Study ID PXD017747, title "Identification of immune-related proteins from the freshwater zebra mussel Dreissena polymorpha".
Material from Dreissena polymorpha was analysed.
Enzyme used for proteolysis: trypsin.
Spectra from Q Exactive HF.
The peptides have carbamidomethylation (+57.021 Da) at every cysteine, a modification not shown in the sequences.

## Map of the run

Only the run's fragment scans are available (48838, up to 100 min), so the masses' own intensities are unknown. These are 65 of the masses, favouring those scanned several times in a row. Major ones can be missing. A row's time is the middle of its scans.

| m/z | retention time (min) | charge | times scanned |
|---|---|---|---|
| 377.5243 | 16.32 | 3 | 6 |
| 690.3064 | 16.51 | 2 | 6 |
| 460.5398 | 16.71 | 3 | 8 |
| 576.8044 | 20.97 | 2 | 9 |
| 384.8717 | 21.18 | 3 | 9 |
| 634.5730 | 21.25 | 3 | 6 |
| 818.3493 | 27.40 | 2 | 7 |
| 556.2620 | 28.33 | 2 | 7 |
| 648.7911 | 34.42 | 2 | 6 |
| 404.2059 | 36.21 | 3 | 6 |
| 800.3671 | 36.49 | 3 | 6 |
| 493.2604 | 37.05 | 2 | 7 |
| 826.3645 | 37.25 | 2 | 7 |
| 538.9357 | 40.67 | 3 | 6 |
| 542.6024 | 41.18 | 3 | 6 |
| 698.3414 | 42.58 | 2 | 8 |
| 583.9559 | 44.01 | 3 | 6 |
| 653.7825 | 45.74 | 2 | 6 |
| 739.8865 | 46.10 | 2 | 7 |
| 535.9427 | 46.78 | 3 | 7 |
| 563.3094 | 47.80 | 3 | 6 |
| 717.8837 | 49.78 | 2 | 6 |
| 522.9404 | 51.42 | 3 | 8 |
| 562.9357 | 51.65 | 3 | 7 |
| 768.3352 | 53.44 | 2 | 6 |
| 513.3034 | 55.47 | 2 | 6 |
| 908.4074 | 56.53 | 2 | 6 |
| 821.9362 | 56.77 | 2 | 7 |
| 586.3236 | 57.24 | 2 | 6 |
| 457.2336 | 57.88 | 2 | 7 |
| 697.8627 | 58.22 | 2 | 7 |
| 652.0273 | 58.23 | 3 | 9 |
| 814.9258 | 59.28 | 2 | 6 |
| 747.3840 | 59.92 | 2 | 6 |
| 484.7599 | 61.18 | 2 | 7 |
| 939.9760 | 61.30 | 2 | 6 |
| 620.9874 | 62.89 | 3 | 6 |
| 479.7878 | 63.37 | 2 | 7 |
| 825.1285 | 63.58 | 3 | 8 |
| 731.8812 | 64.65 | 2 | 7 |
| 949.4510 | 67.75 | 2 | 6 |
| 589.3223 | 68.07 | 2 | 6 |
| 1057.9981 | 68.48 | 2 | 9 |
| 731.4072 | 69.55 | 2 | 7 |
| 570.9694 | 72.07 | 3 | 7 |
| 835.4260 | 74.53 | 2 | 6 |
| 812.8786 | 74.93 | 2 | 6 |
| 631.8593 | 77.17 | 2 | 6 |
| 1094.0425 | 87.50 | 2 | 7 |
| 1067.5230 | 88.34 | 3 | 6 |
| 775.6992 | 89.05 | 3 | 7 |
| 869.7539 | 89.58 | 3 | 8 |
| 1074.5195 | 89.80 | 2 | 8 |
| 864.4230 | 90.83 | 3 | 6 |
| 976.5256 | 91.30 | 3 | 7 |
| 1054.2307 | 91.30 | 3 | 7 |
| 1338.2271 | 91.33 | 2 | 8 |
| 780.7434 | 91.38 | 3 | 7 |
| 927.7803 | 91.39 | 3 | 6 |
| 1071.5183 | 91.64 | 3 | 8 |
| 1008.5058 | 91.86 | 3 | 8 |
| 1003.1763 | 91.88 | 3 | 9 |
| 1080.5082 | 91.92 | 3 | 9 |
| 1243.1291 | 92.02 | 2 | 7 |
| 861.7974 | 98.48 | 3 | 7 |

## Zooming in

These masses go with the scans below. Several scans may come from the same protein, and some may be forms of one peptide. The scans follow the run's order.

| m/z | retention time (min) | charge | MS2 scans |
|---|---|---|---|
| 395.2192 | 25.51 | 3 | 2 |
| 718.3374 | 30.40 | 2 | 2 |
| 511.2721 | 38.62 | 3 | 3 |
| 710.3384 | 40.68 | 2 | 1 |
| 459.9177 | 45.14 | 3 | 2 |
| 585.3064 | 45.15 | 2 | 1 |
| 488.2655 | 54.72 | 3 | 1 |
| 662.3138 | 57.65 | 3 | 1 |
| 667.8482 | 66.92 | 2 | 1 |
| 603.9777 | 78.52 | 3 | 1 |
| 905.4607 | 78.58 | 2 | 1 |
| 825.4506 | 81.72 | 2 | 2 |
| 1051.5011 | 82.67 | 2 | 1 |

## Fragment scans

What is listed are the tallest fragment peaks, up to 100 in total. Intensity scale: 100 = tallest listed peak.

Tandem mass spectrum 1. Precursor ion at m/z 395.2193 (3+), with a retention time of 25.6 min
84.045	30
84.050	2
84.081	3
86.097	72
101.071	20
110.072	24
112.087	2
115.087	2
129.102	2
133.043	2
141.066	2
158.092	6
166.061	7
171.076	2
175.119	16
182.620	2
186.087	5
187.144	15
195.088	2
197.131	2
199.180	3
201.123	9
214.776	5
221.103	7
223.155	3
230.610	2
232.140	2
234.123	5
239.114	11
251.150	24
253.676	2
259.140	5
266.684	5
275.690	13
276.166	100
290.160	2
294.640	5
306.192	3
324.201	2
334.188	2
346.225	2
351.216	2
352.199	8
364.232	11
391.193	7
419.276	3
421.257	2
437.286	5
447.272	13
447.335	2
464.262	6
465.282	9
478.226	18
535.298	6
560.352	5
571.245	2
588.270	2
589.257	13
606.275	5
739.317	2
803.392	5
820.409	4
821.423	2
Annotated peaks:
* 175.119 = y1
* 276.166 = y2
* 391.193 = y3
* 478.226 = y4
* 820.409 = y7
* 364.232 = b3
* 182.620 = b3^2
* 465.282 = b4
* 158.092 = y1-NH3
* 259.140 = y2-NH3
* 230.610 = y4-H2O^2
* 588.270 = y5-H2O
* 589.257 = y5-NH3
* 294.640 = y5-H2O^2
* 803.392 = y7-NH3
* 346.225 = b3-H2O
* 447.272 = b4-H2O
* 560.352 = b5-H2O
* 199.180 = a2
* 437.286 = a4
* 221.103 = internal-HT-H2O
* 223.155 = internal-LH-CO
* 239.114 = internal-HT
* 251.150 = internal-LH
* 334.188 = internal-LHT-H2O
* 352.199 = internal-LHT
* 84.045 = imm(Q-NH3)
* 86.097 = imm(L/I)
* 101.071 = imm(Q)
* 110.072 = imm(H)
* 112.087 = imm(R-NH3)
Best match: LLHTIQSDTR
ID confidence: fairly confident, 90%
Also possible: LHLTIQSDTR, doubtful, 5%
These differ by one swap of neighbours.
Protein: Fibrinogen C-terminal domain-containing protein (DPMN_145830, A0A9D4IXW7)

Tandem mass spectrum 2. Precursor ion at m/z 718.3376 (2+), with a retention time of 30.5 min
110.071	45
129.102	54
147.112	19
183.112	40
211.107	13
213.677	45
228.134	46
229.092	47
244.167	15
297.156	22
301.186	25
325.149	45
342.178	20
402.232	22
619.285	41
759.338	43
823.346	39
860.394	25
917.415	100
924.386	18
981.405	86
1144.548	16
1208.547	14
Annotated peaks:
* 147.112 = y1
* 244.167 = y2
* 301.186 = y3
* 402.232 = y4
* 619.285 = y6
* 823.346 = y8
* 924.386 = y9
* 981.405 = y10
* 1208.547 = y13
* 228.134 = b2
* 342.178 = b4
* 129.102 = y1-H2O
* 759.338 = y8-CH4SO
* 860.394 = y9-CH4SO
* 917.415 = y10-CH4SO
* 211.107 = b2-NH3
* 325.149 = b4-NH3
* 229.092 = internal-NGG
Best match: LNGGLGTGM[+15.9949]GCTGPK
ID confidence: confident, 99%
Protein: UTP--glucose-1-phosphate uridylyltransferase (DPMN_088447, A0A9D4QXW2)

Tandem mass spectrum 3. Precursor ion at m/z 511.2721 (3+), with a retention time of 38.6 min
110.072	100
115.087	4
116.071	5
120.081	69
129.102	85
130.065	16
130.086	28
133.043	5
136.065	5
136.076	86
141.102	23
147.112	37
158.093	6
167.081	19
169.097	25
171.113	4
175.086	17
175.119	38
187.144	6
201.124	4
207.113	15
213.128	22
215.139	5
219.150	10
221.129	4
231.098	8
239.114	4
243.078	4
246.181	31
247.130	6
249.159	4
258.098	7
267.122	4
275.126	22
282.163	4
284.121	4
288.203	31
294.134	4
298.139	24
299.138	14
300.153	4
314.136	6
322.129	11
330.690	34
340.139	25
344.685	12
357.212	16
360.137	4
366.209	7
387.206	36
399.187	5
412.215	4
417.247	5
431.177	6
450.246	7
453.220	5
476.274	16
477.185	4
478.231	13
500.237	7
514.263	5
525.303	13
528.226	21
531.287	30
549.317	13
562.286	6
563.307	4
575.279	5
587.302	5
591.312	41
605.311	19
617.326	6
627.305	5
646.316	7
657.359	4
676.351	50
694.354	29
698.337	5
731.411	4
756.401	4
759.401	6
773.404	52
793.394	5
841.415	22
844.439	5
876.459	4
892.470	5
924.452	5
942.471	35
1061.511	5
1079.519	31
Annotated peaks:
* 147.112 = y1
* 246.181 = y2
* 476.274 = y4
* 605.311 = y5
* 676.351 = y6
* 773.404 = y7
* 387.206 = y7^2
* 844.439 = y8
* 478.231 = b4
* 591.312 = b5
* 344.685 = b6^2
* 759.401 = b7
* 129.102 = y1-H2O
* 130.086 = y1-NH3
* 357.212 = y3-H2O
* 587.302 = y5-H2O
* 207.113 = a2
* 731.411 = a7
* 298.139 = internal-PAE
* 360.137 = internal-ETE
* 399.187 = internal-PAET
* 431.177 = internal-AETE
* 528.226 = internal-PAETE
* 136.076 = imm(Y)
Best match: AYKDLPAPAETEVK
ID confidence: confident, 99%
Protein: UTP--glucose-1-phosphate uridylyltransferase (DPMN_088447, A0A9D4QXW2)

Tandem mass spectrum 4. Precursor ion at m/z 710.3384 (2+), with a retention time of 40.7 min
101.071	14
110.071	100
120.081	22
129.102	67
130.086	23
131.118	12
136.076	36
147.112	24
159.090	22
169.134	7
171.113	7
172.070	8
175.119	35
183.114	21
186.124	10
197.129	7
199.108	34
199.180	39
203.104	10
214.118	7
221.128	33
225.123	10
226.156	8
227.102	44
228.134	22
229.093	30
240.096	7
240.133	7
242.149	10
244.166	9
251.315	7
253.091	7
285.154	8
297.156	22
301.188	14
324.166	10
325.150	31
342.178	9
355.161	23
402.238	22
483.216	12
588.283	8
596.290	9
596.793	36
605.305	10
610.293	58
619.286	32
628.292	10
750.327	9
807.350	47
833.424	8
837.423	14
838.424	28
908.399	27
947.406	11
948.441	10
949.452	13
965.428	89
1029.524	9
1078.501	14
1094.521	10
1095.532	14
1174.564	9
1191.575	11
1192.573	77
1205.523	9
Compared with scan 2, the neutral mass is about 16.00 Da lighter. Shared peaks include that scan's b2, b4, y1, y2, y3, y4 and y6. Shifted by that mass: scan 2's y8 to 807.350, y9 to 908.399, y10 to 965.428.
Annotated peaks:
* 147.112 = y1
* 244.166 = y2
* 301.188 = y3
* 402.238 = y4
* 619.286 = y6
* 750.327 = y7
* 807.350 = y8
* 908.399 = y9
* 965.428 = y10
* 483.216 = y10^2
* 1078.501 = y11
* 228.134 = b2
* 285.154 = b3
* 342.178 = b4
* 129.102 = y1-H2O
* 130.086 = y1-NH3
* 226.156 = y2-H2O
* 947.406 = y10-H2O
* 324.166 = b4-H2O
* 325.150 = b4-NH3
* 229.093 = internal-NGG
Best match: LNGGLGTGMGCTGPK
ID confidence: confident, 99%
Protein: UTP--glucose-1-phosphate uridylyltransferase (DPMN_088447, A0A9D4QXW2)

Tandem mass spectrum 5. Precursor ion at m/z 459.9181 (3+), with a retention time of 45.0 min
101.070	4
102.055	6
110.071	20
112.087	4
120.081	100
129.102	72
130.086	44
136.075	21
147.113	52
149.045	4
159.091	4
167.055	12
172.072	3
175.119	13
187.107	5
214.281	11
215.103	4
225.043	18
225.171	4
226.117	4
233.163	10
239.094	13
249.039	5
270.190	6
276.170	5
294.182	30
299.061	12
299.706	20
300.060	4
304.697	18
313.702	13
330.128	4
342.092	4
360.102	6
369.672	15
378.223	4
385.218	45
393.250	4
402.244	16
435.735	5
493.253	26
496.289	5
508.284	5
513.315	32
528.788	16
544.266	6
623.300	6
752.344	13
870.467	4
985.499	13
Annotated peaks:
* 147.113 = y1
* 294.182 = y2
* 393.250 = y3
* 508.284 = y4
* 623.300 = y5
* 752.344 = y6
* 270.190 = b2
* 385.218 = b3
* 513.315 = b4
* 313.702 = b5^2
* 378.223 = b6^2
* 870.467 = b7
* 435.735 = b7^2
* 985.499 = b8
* 493.253 = b8^2
* 129.102 = y1-H2O
* 130.086 = y1-NH3
* 276.170 = y2-H2O
* 496.289 = b4-NH3
* 304.697 = b5-H2O^2
* 187.107 = internal-DV-CO
* 215.103 = internal-DV
* 330.128 = internal-DDV
* 342.092 = internal-EDD-H2O
* 360.102 = internal-EDD
* 102.055 = imm(E)
* 112.087 = imm(R-NH3)
* 120.081 = imm(F)
Best match: RLDKLEDDVFK
ID confidence: confident, 99%
Protein: Fibrinogen C-terminal domain-containing protein (DPMN_145830, A0A9D4IXW7)

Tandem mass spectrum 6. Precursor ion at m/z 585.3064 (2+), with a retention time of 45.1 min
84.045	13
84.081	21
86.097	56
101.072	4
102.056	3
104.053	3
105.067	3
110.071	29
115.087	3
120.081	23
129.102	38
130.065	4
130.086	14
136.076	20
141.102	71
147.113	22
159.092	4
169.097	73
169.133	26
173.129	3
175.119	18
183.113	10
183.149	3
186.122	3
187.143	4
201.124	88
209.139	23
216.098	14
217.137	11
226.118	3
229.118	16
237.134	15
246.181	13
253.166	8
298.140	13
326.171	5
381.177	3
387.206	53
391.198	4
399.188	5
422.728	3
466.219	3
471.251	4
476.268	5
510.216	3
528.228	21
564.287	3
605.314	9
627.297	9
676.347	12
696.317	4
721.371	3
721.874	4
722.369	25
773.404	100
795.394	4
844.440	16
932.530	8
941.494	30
Relative to scan 3, this peptide measures about 362.20 Da lighter. The peaks in common include that scan's y1, y2, y4, y5, y6, y7, y7^2 and y8. Moved by the same mass: scan 3's b5 to 229.118 (b2 here).
Annotated peaks:
* 147.113 = y1
* 246.181 = y2
* 476.268 = y4
* 605.314 = y5
* 676.347 = y6
* 773.404 = y7
* 387.206 = y7^2
* 844.440 = y8
* 422.728 = y8^2
* 941.494 = y9
* 471.251 = y9^2
* 229.118 = b2
* 326.171 = b3
* 795.394 = b8
* 129.102 = y1-H2O
* 130.086 = y1-NH3
* 201.124 = a2
* 141.102 = internal-PA-CO
* 169.097 = internal-PA
* 298.140 = internal-PAE
* 399.188 = internal-PAET
* 528.228 = internal-PAETE
* 627.297 = internal-PAETEV
* 84.045 = imm(E-H2O)
* 84.081 = imm(K-NH3)
* 86.097 = imm(L/I)
* 102.056 = imm(E)
Best match: DLPAPAETEVK
ID confidence: confident, 99%
Protein: UTP--glucose-1-phosphate uridylyltransferase (DPMN_088447, A0A9D4QXW2)

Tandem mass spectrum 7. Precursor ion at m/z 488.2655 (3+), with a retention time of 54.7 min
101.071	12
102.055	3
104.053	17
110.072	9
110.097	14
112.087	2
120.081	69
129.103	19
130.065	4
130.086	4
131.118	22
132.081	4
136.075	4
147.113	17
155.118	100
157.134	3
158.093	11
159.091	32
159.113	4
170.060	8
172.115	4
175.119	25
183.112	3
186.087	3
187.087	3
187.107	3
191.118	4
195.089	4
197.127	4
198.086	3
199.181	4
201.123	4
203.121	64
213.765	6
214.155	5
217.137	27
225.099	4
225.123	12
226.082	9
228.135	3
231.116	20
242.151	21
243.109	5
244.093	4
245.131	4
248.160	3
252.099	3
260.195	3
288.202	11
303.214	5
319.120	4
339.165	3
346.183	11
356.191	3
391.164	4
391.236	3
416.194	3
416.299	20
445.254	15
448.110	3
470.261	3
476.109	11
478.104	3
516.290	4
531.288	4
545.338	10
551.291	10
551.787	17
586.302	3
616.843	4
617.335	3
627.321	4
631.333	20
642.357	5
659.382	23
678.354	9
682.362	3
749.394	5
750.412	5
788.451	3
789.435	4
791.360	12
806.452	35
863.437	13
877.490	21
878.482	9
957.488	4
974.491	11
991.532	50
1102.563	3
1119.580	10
Annotated peaks:
* 147.113 = y1
* 303.214 = y2
* 416.299 = y3
* 545.338 = y4
* 659.382 = y5
* 806.452 = y6
* 877.490 = y7
* 991.532 = y8
* 1119.580 = y9
* 616.843 = y10^2
* 682.362 = y11^2
* 231.116 = b2
* 586.302 = b5
* 129.103 = y1-H2O
* 130.086 = y1-NH3
* 642.357 = y5-NH3
* 1102.563 = y9-NH3
* 551.291 = y9-H2O^2
* 551.787 = y9-NH3^2
* 203.121 = a2
* 158.093 = internal-NA-CO
* 186.087 = internal-NA
* 214.155 = internal-LQ-CO
* 217.137 = internal-ML-CO
* 226.082 = internal-NE-H2O
* 242.151 = internal-LQ
* 243.109 = internal-QN
* 244.093 = internal-NE
* 245.131 = internal-ML
* 356.191 = internal-LQN
* 391.164 = internal-FNE
* 101.071 = imm(Q)
* 102.055 = imm(E)
* 104.053 = imm(M)
* 112.087 = imm(R-NH3)
* 120.081 = imm(F)
Best match: VMLQNAFNEIRK
ID confidence: confident, 99%
Protein: Fibrinogen C-terminal domain-containing protein (DPMN_145830, A0A9D4IXW7)

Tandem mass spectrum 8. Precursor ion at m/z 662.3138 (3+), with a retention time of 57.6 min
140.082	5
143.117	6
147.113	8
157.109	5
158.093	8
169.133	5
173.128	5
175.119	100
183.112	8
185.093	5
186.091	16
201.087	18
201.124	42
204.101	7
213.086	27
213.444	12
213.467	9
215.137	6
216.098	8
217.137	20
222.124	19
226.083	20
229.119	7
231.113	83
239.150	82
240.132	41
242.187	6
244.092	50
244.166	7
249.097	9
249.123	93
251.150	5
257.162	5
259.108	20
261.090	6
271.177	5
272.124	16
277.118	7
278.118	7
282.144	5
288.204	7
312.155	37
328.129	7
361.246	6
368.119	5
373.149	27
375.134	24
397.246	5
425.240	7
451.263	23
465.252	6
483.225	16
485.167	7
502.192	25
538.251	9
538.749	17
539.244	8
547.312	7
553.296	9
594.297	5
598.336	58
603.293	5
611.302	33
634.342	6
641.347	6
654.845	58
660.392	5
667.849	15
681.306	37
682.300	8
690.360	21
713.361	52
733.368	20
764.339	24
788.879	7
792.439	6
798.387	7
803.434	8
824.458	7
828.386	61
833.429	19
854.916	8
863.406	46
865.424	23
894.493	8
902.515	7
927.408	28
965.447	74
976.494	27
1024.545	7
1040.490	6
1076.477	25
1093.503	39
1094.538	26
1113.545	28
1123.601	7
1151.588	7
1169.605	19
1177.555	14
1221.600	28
Annotated peaks:
* 175.119 = y1
* 288.204 = y2
* 451.263 = y3
* 598.336 = y4
* 713.361 = y5
* 828.386 = y6
* 965.447 = y7
* 483.225 = y7^2
* 1093.503 = y8
* 1221.600 = y9
* 611.302 = y9^2
* 667.849 = y10^2
* 733.368 = y11^2
* 854.916 = y13^2
* 277.118 = b2
* 764.339 = b6
* 157.109 = y1-H2O
* 158.093 = y1-NH3
* 271.177 = y2-NH3
* 1076.477 = y8-NH3
* 538.251 = y8-H2O^2
* 538.749 = y8-NH3^2
* 788.879 = y12-H2O^2
* 259.108 = b2-H2O
* 373.149 = b3-H2O
* 502.192 = b4-H2O
* 249.123 = a2
* 216.098 = internal-NE-CO
* 226.083 = internal-NE-H2O
* 242.187 = internal-IK
* 244.092 = internal-NE
* 257.162 = internal-KQ
* 261.090 = internal-EM
* 368.119 = internal-HDD
* 375.134 = internal-NEM
Best match: EFNEMIKQHDDFYLR
ID confidence: confident, 99%
Protein: Fibrinogen C-terminal domain-containing protein (DPMN_145830, A0A9D4IXW7)

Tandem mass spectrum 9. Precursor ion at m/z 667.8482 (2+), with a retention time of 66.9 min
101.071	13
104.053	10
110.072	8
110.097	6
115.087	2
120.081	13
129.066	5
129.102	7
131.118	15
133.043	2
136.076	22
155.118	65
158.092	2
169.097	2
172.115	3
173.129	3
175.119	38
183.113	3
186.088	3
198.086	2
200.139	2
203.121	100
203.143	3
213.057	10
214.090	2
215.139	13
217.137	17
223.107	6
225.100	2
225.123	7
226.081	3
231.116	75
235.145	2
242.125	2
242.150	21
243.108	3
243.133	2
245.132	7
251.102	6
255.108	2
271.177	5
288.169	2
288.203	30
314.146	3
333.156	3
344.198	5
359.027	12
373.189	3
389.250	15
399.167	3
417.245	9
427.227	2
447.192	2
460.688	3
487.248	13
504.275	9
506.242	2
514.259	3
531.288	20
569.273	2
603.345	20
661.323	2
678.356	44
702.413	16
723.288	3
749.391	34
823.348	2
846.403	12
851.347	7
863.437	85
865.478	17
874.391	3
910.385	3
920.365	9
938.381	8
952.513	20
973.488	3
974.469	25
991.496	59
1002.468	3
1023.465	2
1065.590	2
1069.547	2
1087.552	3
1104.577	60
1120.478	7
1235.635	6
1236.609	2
Relative to scan 7, this peptide measures about 128.09 Da lighter. Shared peaks include scan 7's b2. Moved by the same mass: scan 7's y2 to 175.119 (y1 here), y3 to 288.203 (y2 here), y4 to 417.245 (y3 here), y5 to 531.288 (y4 here), y6 to 678.356 (y5 here).
Annotated peaks:
* 175.119 = y1
* 288.203 = y2
* 417.245 = y3
* 531.288 = y4
* 678.356 = y5
* 749.391 = y6
* 863.437 = y7
* 991.496 = y8
* 1104.577 = y9
* 231.116 = b2
* 344.198 = b3
* 158.092 = y1-NH3
* 271.177 = y2-NH3
* 514.259 = y4-NH3
* 661.323 = y5-NH3
* 846.403 = y7-NH3
* 973.488 = y8-H2O
* 974.469 = y8-NH3
* 487.248 = y8-H2O^2
* 1087.552 = y9-NH3
* 569.273 = b5-NH3
* 203.121 = a2
* 186.088 = internal-NA
* 215.139 = internal-EI-CO
* 217.137 = internal-ML-CO
* 225.123 = internal-EI-H2O
* 242.150 = internal-LQ
* 243.108 = internal-QN
* 243.133 = internal-EI
* 245.132 = internal-ML
* 314.146 = internal-QNA
* 333.156 = internal-NAF
* 373.189 = internal-MLQ
* 427.227 = internal-LQNA
* 101.071 = imm(Q)
* 104.053 = imm(M)
* 120.081 = imm(F)
Best match: VMLQNAFNEIR
ID confidence: confident, 99%
Protein: Fibrinogen C-terminal domain-containing protein (DPMN_145830, A0A9D4IXW7)

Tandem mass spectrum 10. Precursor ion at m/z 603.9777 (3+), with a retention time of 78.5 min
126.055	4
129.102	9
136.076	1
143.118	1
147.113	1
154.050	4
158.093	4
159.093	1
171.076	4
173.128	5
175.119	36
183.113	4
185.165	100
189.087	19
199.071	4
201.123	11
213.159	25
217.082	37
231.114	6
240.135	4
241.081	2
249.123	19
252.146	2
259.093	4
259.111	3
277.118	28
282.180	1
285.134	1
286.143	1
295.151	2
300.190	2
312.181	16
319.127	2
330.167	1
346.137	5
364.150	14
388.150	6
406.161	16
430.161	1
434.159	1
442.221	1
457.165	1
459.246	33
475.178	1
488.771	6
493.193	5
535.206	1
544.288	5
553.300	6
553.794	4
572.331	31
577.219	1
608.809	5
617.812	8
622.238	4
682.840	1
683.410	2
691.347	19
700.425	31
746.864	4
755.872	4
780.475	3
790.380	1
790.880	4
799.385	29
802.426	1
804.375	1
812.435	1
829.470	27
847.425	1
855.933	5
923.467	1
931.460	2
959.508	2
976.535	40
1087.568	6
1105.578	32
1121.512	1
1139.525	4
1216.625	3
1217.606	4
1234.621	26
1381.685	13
Annotated peaks:
* 175.119 = y1
* 312.181 = y2
* 459.246 = y3
* 572.331 = y4
* 700.425 = y5
* 829.470 = y6
* 976.535 = y7
* 488.771 = y7^2
* 1105.578 = y8
* 553.300 = y8^2
* 1234.621 = y9
* 617.812 = y9^2
* 1381.685 = y10
* 691.347 = y10^2
* 755.872 = y11^2
* 799.385 = y12^2
* 855.933 = y13^2
* 213.159 = b2
* 300.190 = b3
* 158.093 = y1-NH3
* 295.151 = y2-NH3
* 442.221 = y3-NH3
* 812.435 = y6-NH3
* 959.508 = y7-NH3
* 1087.568 = y8-H2O
* 544.288 = y8-H2O^2
* 1216.625 = y9-H2O
* 1217.606 = y9-NH3
* 608.809 = y9-H2O^2
* 682.840 = y10-NH3^2
* 746.864 = y11-H2O^2
* 790.380 = y12-H2O^2
* 790.880 = y12-NH3^2
* 847.425 = y13-NH3^2
* 282.180 = b3-H2O
* 185.165 = a2
* 173.128 = internal-LS-CO
* 183.113 = internal-LS-H2O
* 189.087 = internal-SE-CO
* 199.071 = internal-SE-H2O
* 201.123 = internal-LS
* 217.082 = internal-SE
* 241.081 = internal-EE-H2O
* 249.123 = internal-EF-CO
* 259.093 = internal-EE
* 277.118 = internal-EF
* 285.134 = internal-FH
* 330.167 = internal-LSE
* 346.137 = internal-SEF-H2O
* 364.150 = internal-SEF
* 388.150 = internal-EFE-H2O
* 406.161 = internal-EFE
* 493.193 = internal-SEFE
* 535.206 = internal-EFEE
Best match: VLSEFEEFEKLFHR
ID confidence: confident, 99%
Protein: UTP--glucose-1-phosphate uridylyltransferase (DPMN_088447, A0A9D4QXW2)

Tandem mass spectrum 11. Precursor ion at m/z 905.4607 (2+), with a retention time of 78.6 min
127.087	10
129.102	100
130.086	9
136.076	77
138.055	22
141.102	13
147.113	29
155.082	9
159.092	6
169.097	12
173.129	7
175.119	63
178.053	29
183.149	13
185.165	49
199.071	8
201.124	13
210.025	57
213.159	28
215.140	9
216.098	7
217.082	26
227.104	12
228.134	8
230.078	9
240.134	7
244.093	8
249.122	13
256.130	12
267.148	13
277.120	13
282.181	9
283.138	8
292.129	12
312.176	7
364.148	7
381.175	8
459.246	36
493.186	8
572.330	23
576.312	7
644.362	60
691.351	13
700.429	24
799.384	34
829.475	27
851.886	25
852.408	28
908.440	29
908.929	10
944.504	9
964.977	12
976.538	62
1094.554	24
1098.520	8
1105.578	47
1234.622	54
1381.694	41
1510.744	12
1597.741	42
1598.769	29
Same neutral mass as scan 10, in a different charge state and at about the same time. Shared peaks include that scan's y5, y6, y7, y8, y9, y10, y10^2 and y12^2.
Annotated peaks:
* 175.119 = y1
* 312.176 = y2
* 459.246 = y3
* 572.330 = y4
* 700.429 = y5
* 829.475 = y6
* 976.538 = y7
* 1105.578 = y8
* 1234.622 = y9
* 1381.694 = y10
* 691.351 = y10^2
* 1510.744 = y11
* 1597.741 = y12
* 799.384 = y12^2
* 213.159 = b2
* 576.312 = b5
* 282.181 = b3-H2O
* 185.165 = a2
* 173.129 = internal-LS-CO
* 199.071 = internal-SE-H2O
* 201.124 = internal-LS
* 217.082 = internal-SE
* 249.122 = internal-EF-CO
* 277.120 = internal-EF
* 364.148 = internal-SEF
Best match: VLSEFEEFEKLFHR
ID confidence: confident, 99%
Protein: UTP--glucose-1-phosphate uridylyltransferase (DPMN_088447, A0A9D4QXW2)

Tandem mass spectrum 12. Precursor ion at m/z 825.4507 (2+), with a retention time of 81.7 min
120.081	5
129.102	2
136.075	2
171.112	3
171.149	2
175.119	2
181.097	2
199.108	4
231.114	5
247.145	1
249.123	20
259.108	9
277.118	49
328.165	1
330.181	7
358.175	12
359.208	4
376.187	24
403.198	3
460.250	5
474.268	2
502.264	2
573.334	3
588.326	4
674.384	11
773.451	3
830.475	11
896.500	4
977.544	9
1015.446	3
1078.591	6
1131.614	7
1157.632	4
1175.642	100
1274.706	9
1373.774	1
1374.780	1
Annotated peaks:
* 175.119 = y1
* 674.384 = y6
* 773.451 = y7
* 830.475 = y8
* 977.544 = y9
* 1078.591 = y10
* 1175.642 = y11
* 588.326 = y11^2
* 1274.706 = y12
* 1373.774 = y13
* 277.118 = b2
* 376.187 = b3
* 1157.632 = y11-H2O
* 259.108 = b2-H2O
* 358.175 = b3-H2O
* 249.123 = a2
* 171.112 = internal-PT-CO
* 181.097 = internal-PT-H2O
* 199.108 = internal-PT
* 247.145 = internal-FV
* 403.198 = internal-PTFG
* 502.264 = internal-PTFGV
* 120.081 = imm(F)
* 1374.780 = y13 isotope
Best match: EFVVPTFGVEIVTGR
ID confidence: leaning, 75%

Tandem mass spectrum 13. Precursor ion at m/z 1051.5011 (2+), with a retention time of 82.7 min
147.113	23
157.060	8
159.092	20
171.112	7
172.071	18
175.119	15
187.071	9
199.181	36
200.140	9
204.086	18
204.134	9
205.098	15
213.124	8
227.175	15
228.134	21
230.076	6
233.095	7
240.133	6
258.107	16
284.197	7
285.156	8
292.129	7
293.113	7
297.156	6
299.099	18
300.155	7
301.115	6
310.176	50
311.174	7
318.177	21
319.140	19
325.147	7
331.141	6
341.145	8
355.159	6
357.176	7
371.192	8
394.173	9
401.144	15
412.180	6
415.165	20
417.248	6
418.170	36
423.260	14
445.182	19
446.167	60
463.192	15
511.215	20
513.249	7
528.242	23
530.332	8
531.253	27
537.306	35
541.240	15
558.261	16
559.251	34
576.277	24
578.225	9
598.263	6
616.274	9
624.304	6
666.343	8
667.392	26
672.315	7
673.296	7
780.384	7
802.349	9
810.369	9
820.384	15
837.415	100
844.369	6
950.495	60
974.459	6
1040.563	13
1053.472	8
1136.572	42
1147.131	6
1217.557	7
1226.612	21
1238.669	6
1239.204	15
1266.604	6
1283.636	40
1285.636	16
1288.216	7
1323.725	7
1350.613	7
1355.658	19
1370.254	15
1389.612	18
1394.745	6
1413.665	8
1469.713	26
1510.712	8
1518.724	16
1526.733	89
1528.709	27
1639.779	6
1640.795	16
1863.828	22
Annotated peaks:
* 147.113 = y1
* 310.176 = y2
* 423.260 = y3
* 537.306 = y4
* 666.343 = y5
* 780.384 = y6
* 837.415 = y7
* 950.495 = y8
* 1136.572 = y9
* 1283.636 = y10
* 1469.713 = y12
* 1526.733 = y13
* 292.129 = b3
* 463.192 = b5
* 576.277 = b6
* 820.384 = y7-NH3
* 1266.604 = y10-NH3
* 331.141 = b4-H2O
* 445.182 = b5-H2O
* 446.167 = b5-NH3
* 558.261 = b6-H2O
* 559.251 = b6-NH3
* 616.274 = b7-NH3
* 672.315 = b8-H2O
* 673.296 = b8-NH3
* 171.112 = internal-LG
* 172.071 = internal-GN
* 187.071 = internal-GE
* 200.140 = internal-NL-CO
* 205.098 = internal-GF
* 228.134 = internal-NL
* 285.156 = internal-GNL
* 301.115 = internal-GNE
* 319.140 = internal-FGN
* 357.176 = internal-ENI
* 159.092 = imm(W)
Best match: SGFGNLGGEFWLGNENIYK
ID confidence: confident, 99%
Protein: Fibrinogen C-terminal domain-containing protein (DPMN_145830, A0A9D4IXW7)
Probable second peptide in the scan: ILGEATMYADNIDTEYEADMELHLVNGK, charge 3, m/z 1052.49; its peaks: y2 204.134, b2 227.175, b3 284.197, y3 318.177, y4 417.248, y5 530.332, y6 667.392, y11 1226.612, y12 1355.658, y13 1518.724, y16 1863.828

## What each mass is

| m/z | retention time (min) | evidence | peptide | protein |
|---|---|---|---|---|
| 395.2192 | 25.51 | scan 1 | LLHTIQSDTR | Fibrinogen C-terminal domain-containing protein (A0A9D4IXW7) |
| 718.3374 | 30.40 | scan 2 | LNGGLGTGM[+15.9949]GCTGPK | UTP--glucose-1-phosphate uridylyltransferase (A0A9D4QXW2) |
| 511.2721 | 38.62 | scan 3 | AYKDLPAPAETEVK | UTP--glucose-1-phosphate uridylyltransferase (A0A9D4QXW2) |
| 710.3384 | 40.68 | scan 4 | LNGGLGTGMGCTGPK | UTP--glucose-1-phosphate uridylyltransferase (A0A9D4QXW2) |
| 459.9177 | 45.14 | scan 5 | RLDKLEDDVFK | Fibrinogen C-terminal domain-containing protein (A0A9D4IXW7) |
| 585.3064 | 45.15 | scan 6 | DLPAPAETEVK | UTP--glucose-1-phosphate uridylyltransferase (A0A9D4QXW2) |
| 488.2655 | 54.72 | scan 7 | VMLQNAFNEIRK | Fibrinogen C-terminal domain-containing protein (A0A9D4IXW7) |
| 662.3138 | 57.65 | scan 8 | EFNEMIKQHDDFYLR | Fibrinogen C-terminal domain-containing protein (A0A9D4IXW7) |
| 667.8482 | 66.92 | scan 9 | VMLQNAFNEIR | Fibrinogen C-terminal domain-containing protein (A0A9D4IXW7) |
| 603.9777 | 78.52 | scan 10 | VLSEFEEFEKLFHR | UTP--glucose-1-phosphate uridylyltransferase (A0A9D4QXW2) |
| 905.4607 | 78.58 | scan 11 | VLSEFEEFEKLFHR | UTP--glucose-1-phosphate uridylyltransferase (A0A9D4QXW2) |
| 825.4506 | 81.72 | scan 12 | EFVVPTFGVEIVTGR (uncertain) | - |
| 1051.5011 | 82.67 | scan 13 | SGFGNLGGEFWLGNENIYK | Fibrinogen C-terminal domain-containing protein (A0A9D4IXW7) |

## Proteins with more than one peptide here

- Scans 1, 5, 7, 8, 9 and 13: 6 peptides of Fibrinogen C-terminal domain-containing protein (DPMN_145830, A0A9D4IXW7). These scans cover residues 4-14, 108-122, 164-175, 212-221 and 332-350 of its 485 residues.
- Scans 2, 3, 4, 6, 10 and 11: 4 peptides of UTP--glucose-1-phosphate uridylyltransferase (DPMN_088447, A0A9D4QXW2). These scans cover residues 53-66, 89-102 and 113-127 of its 603 residues.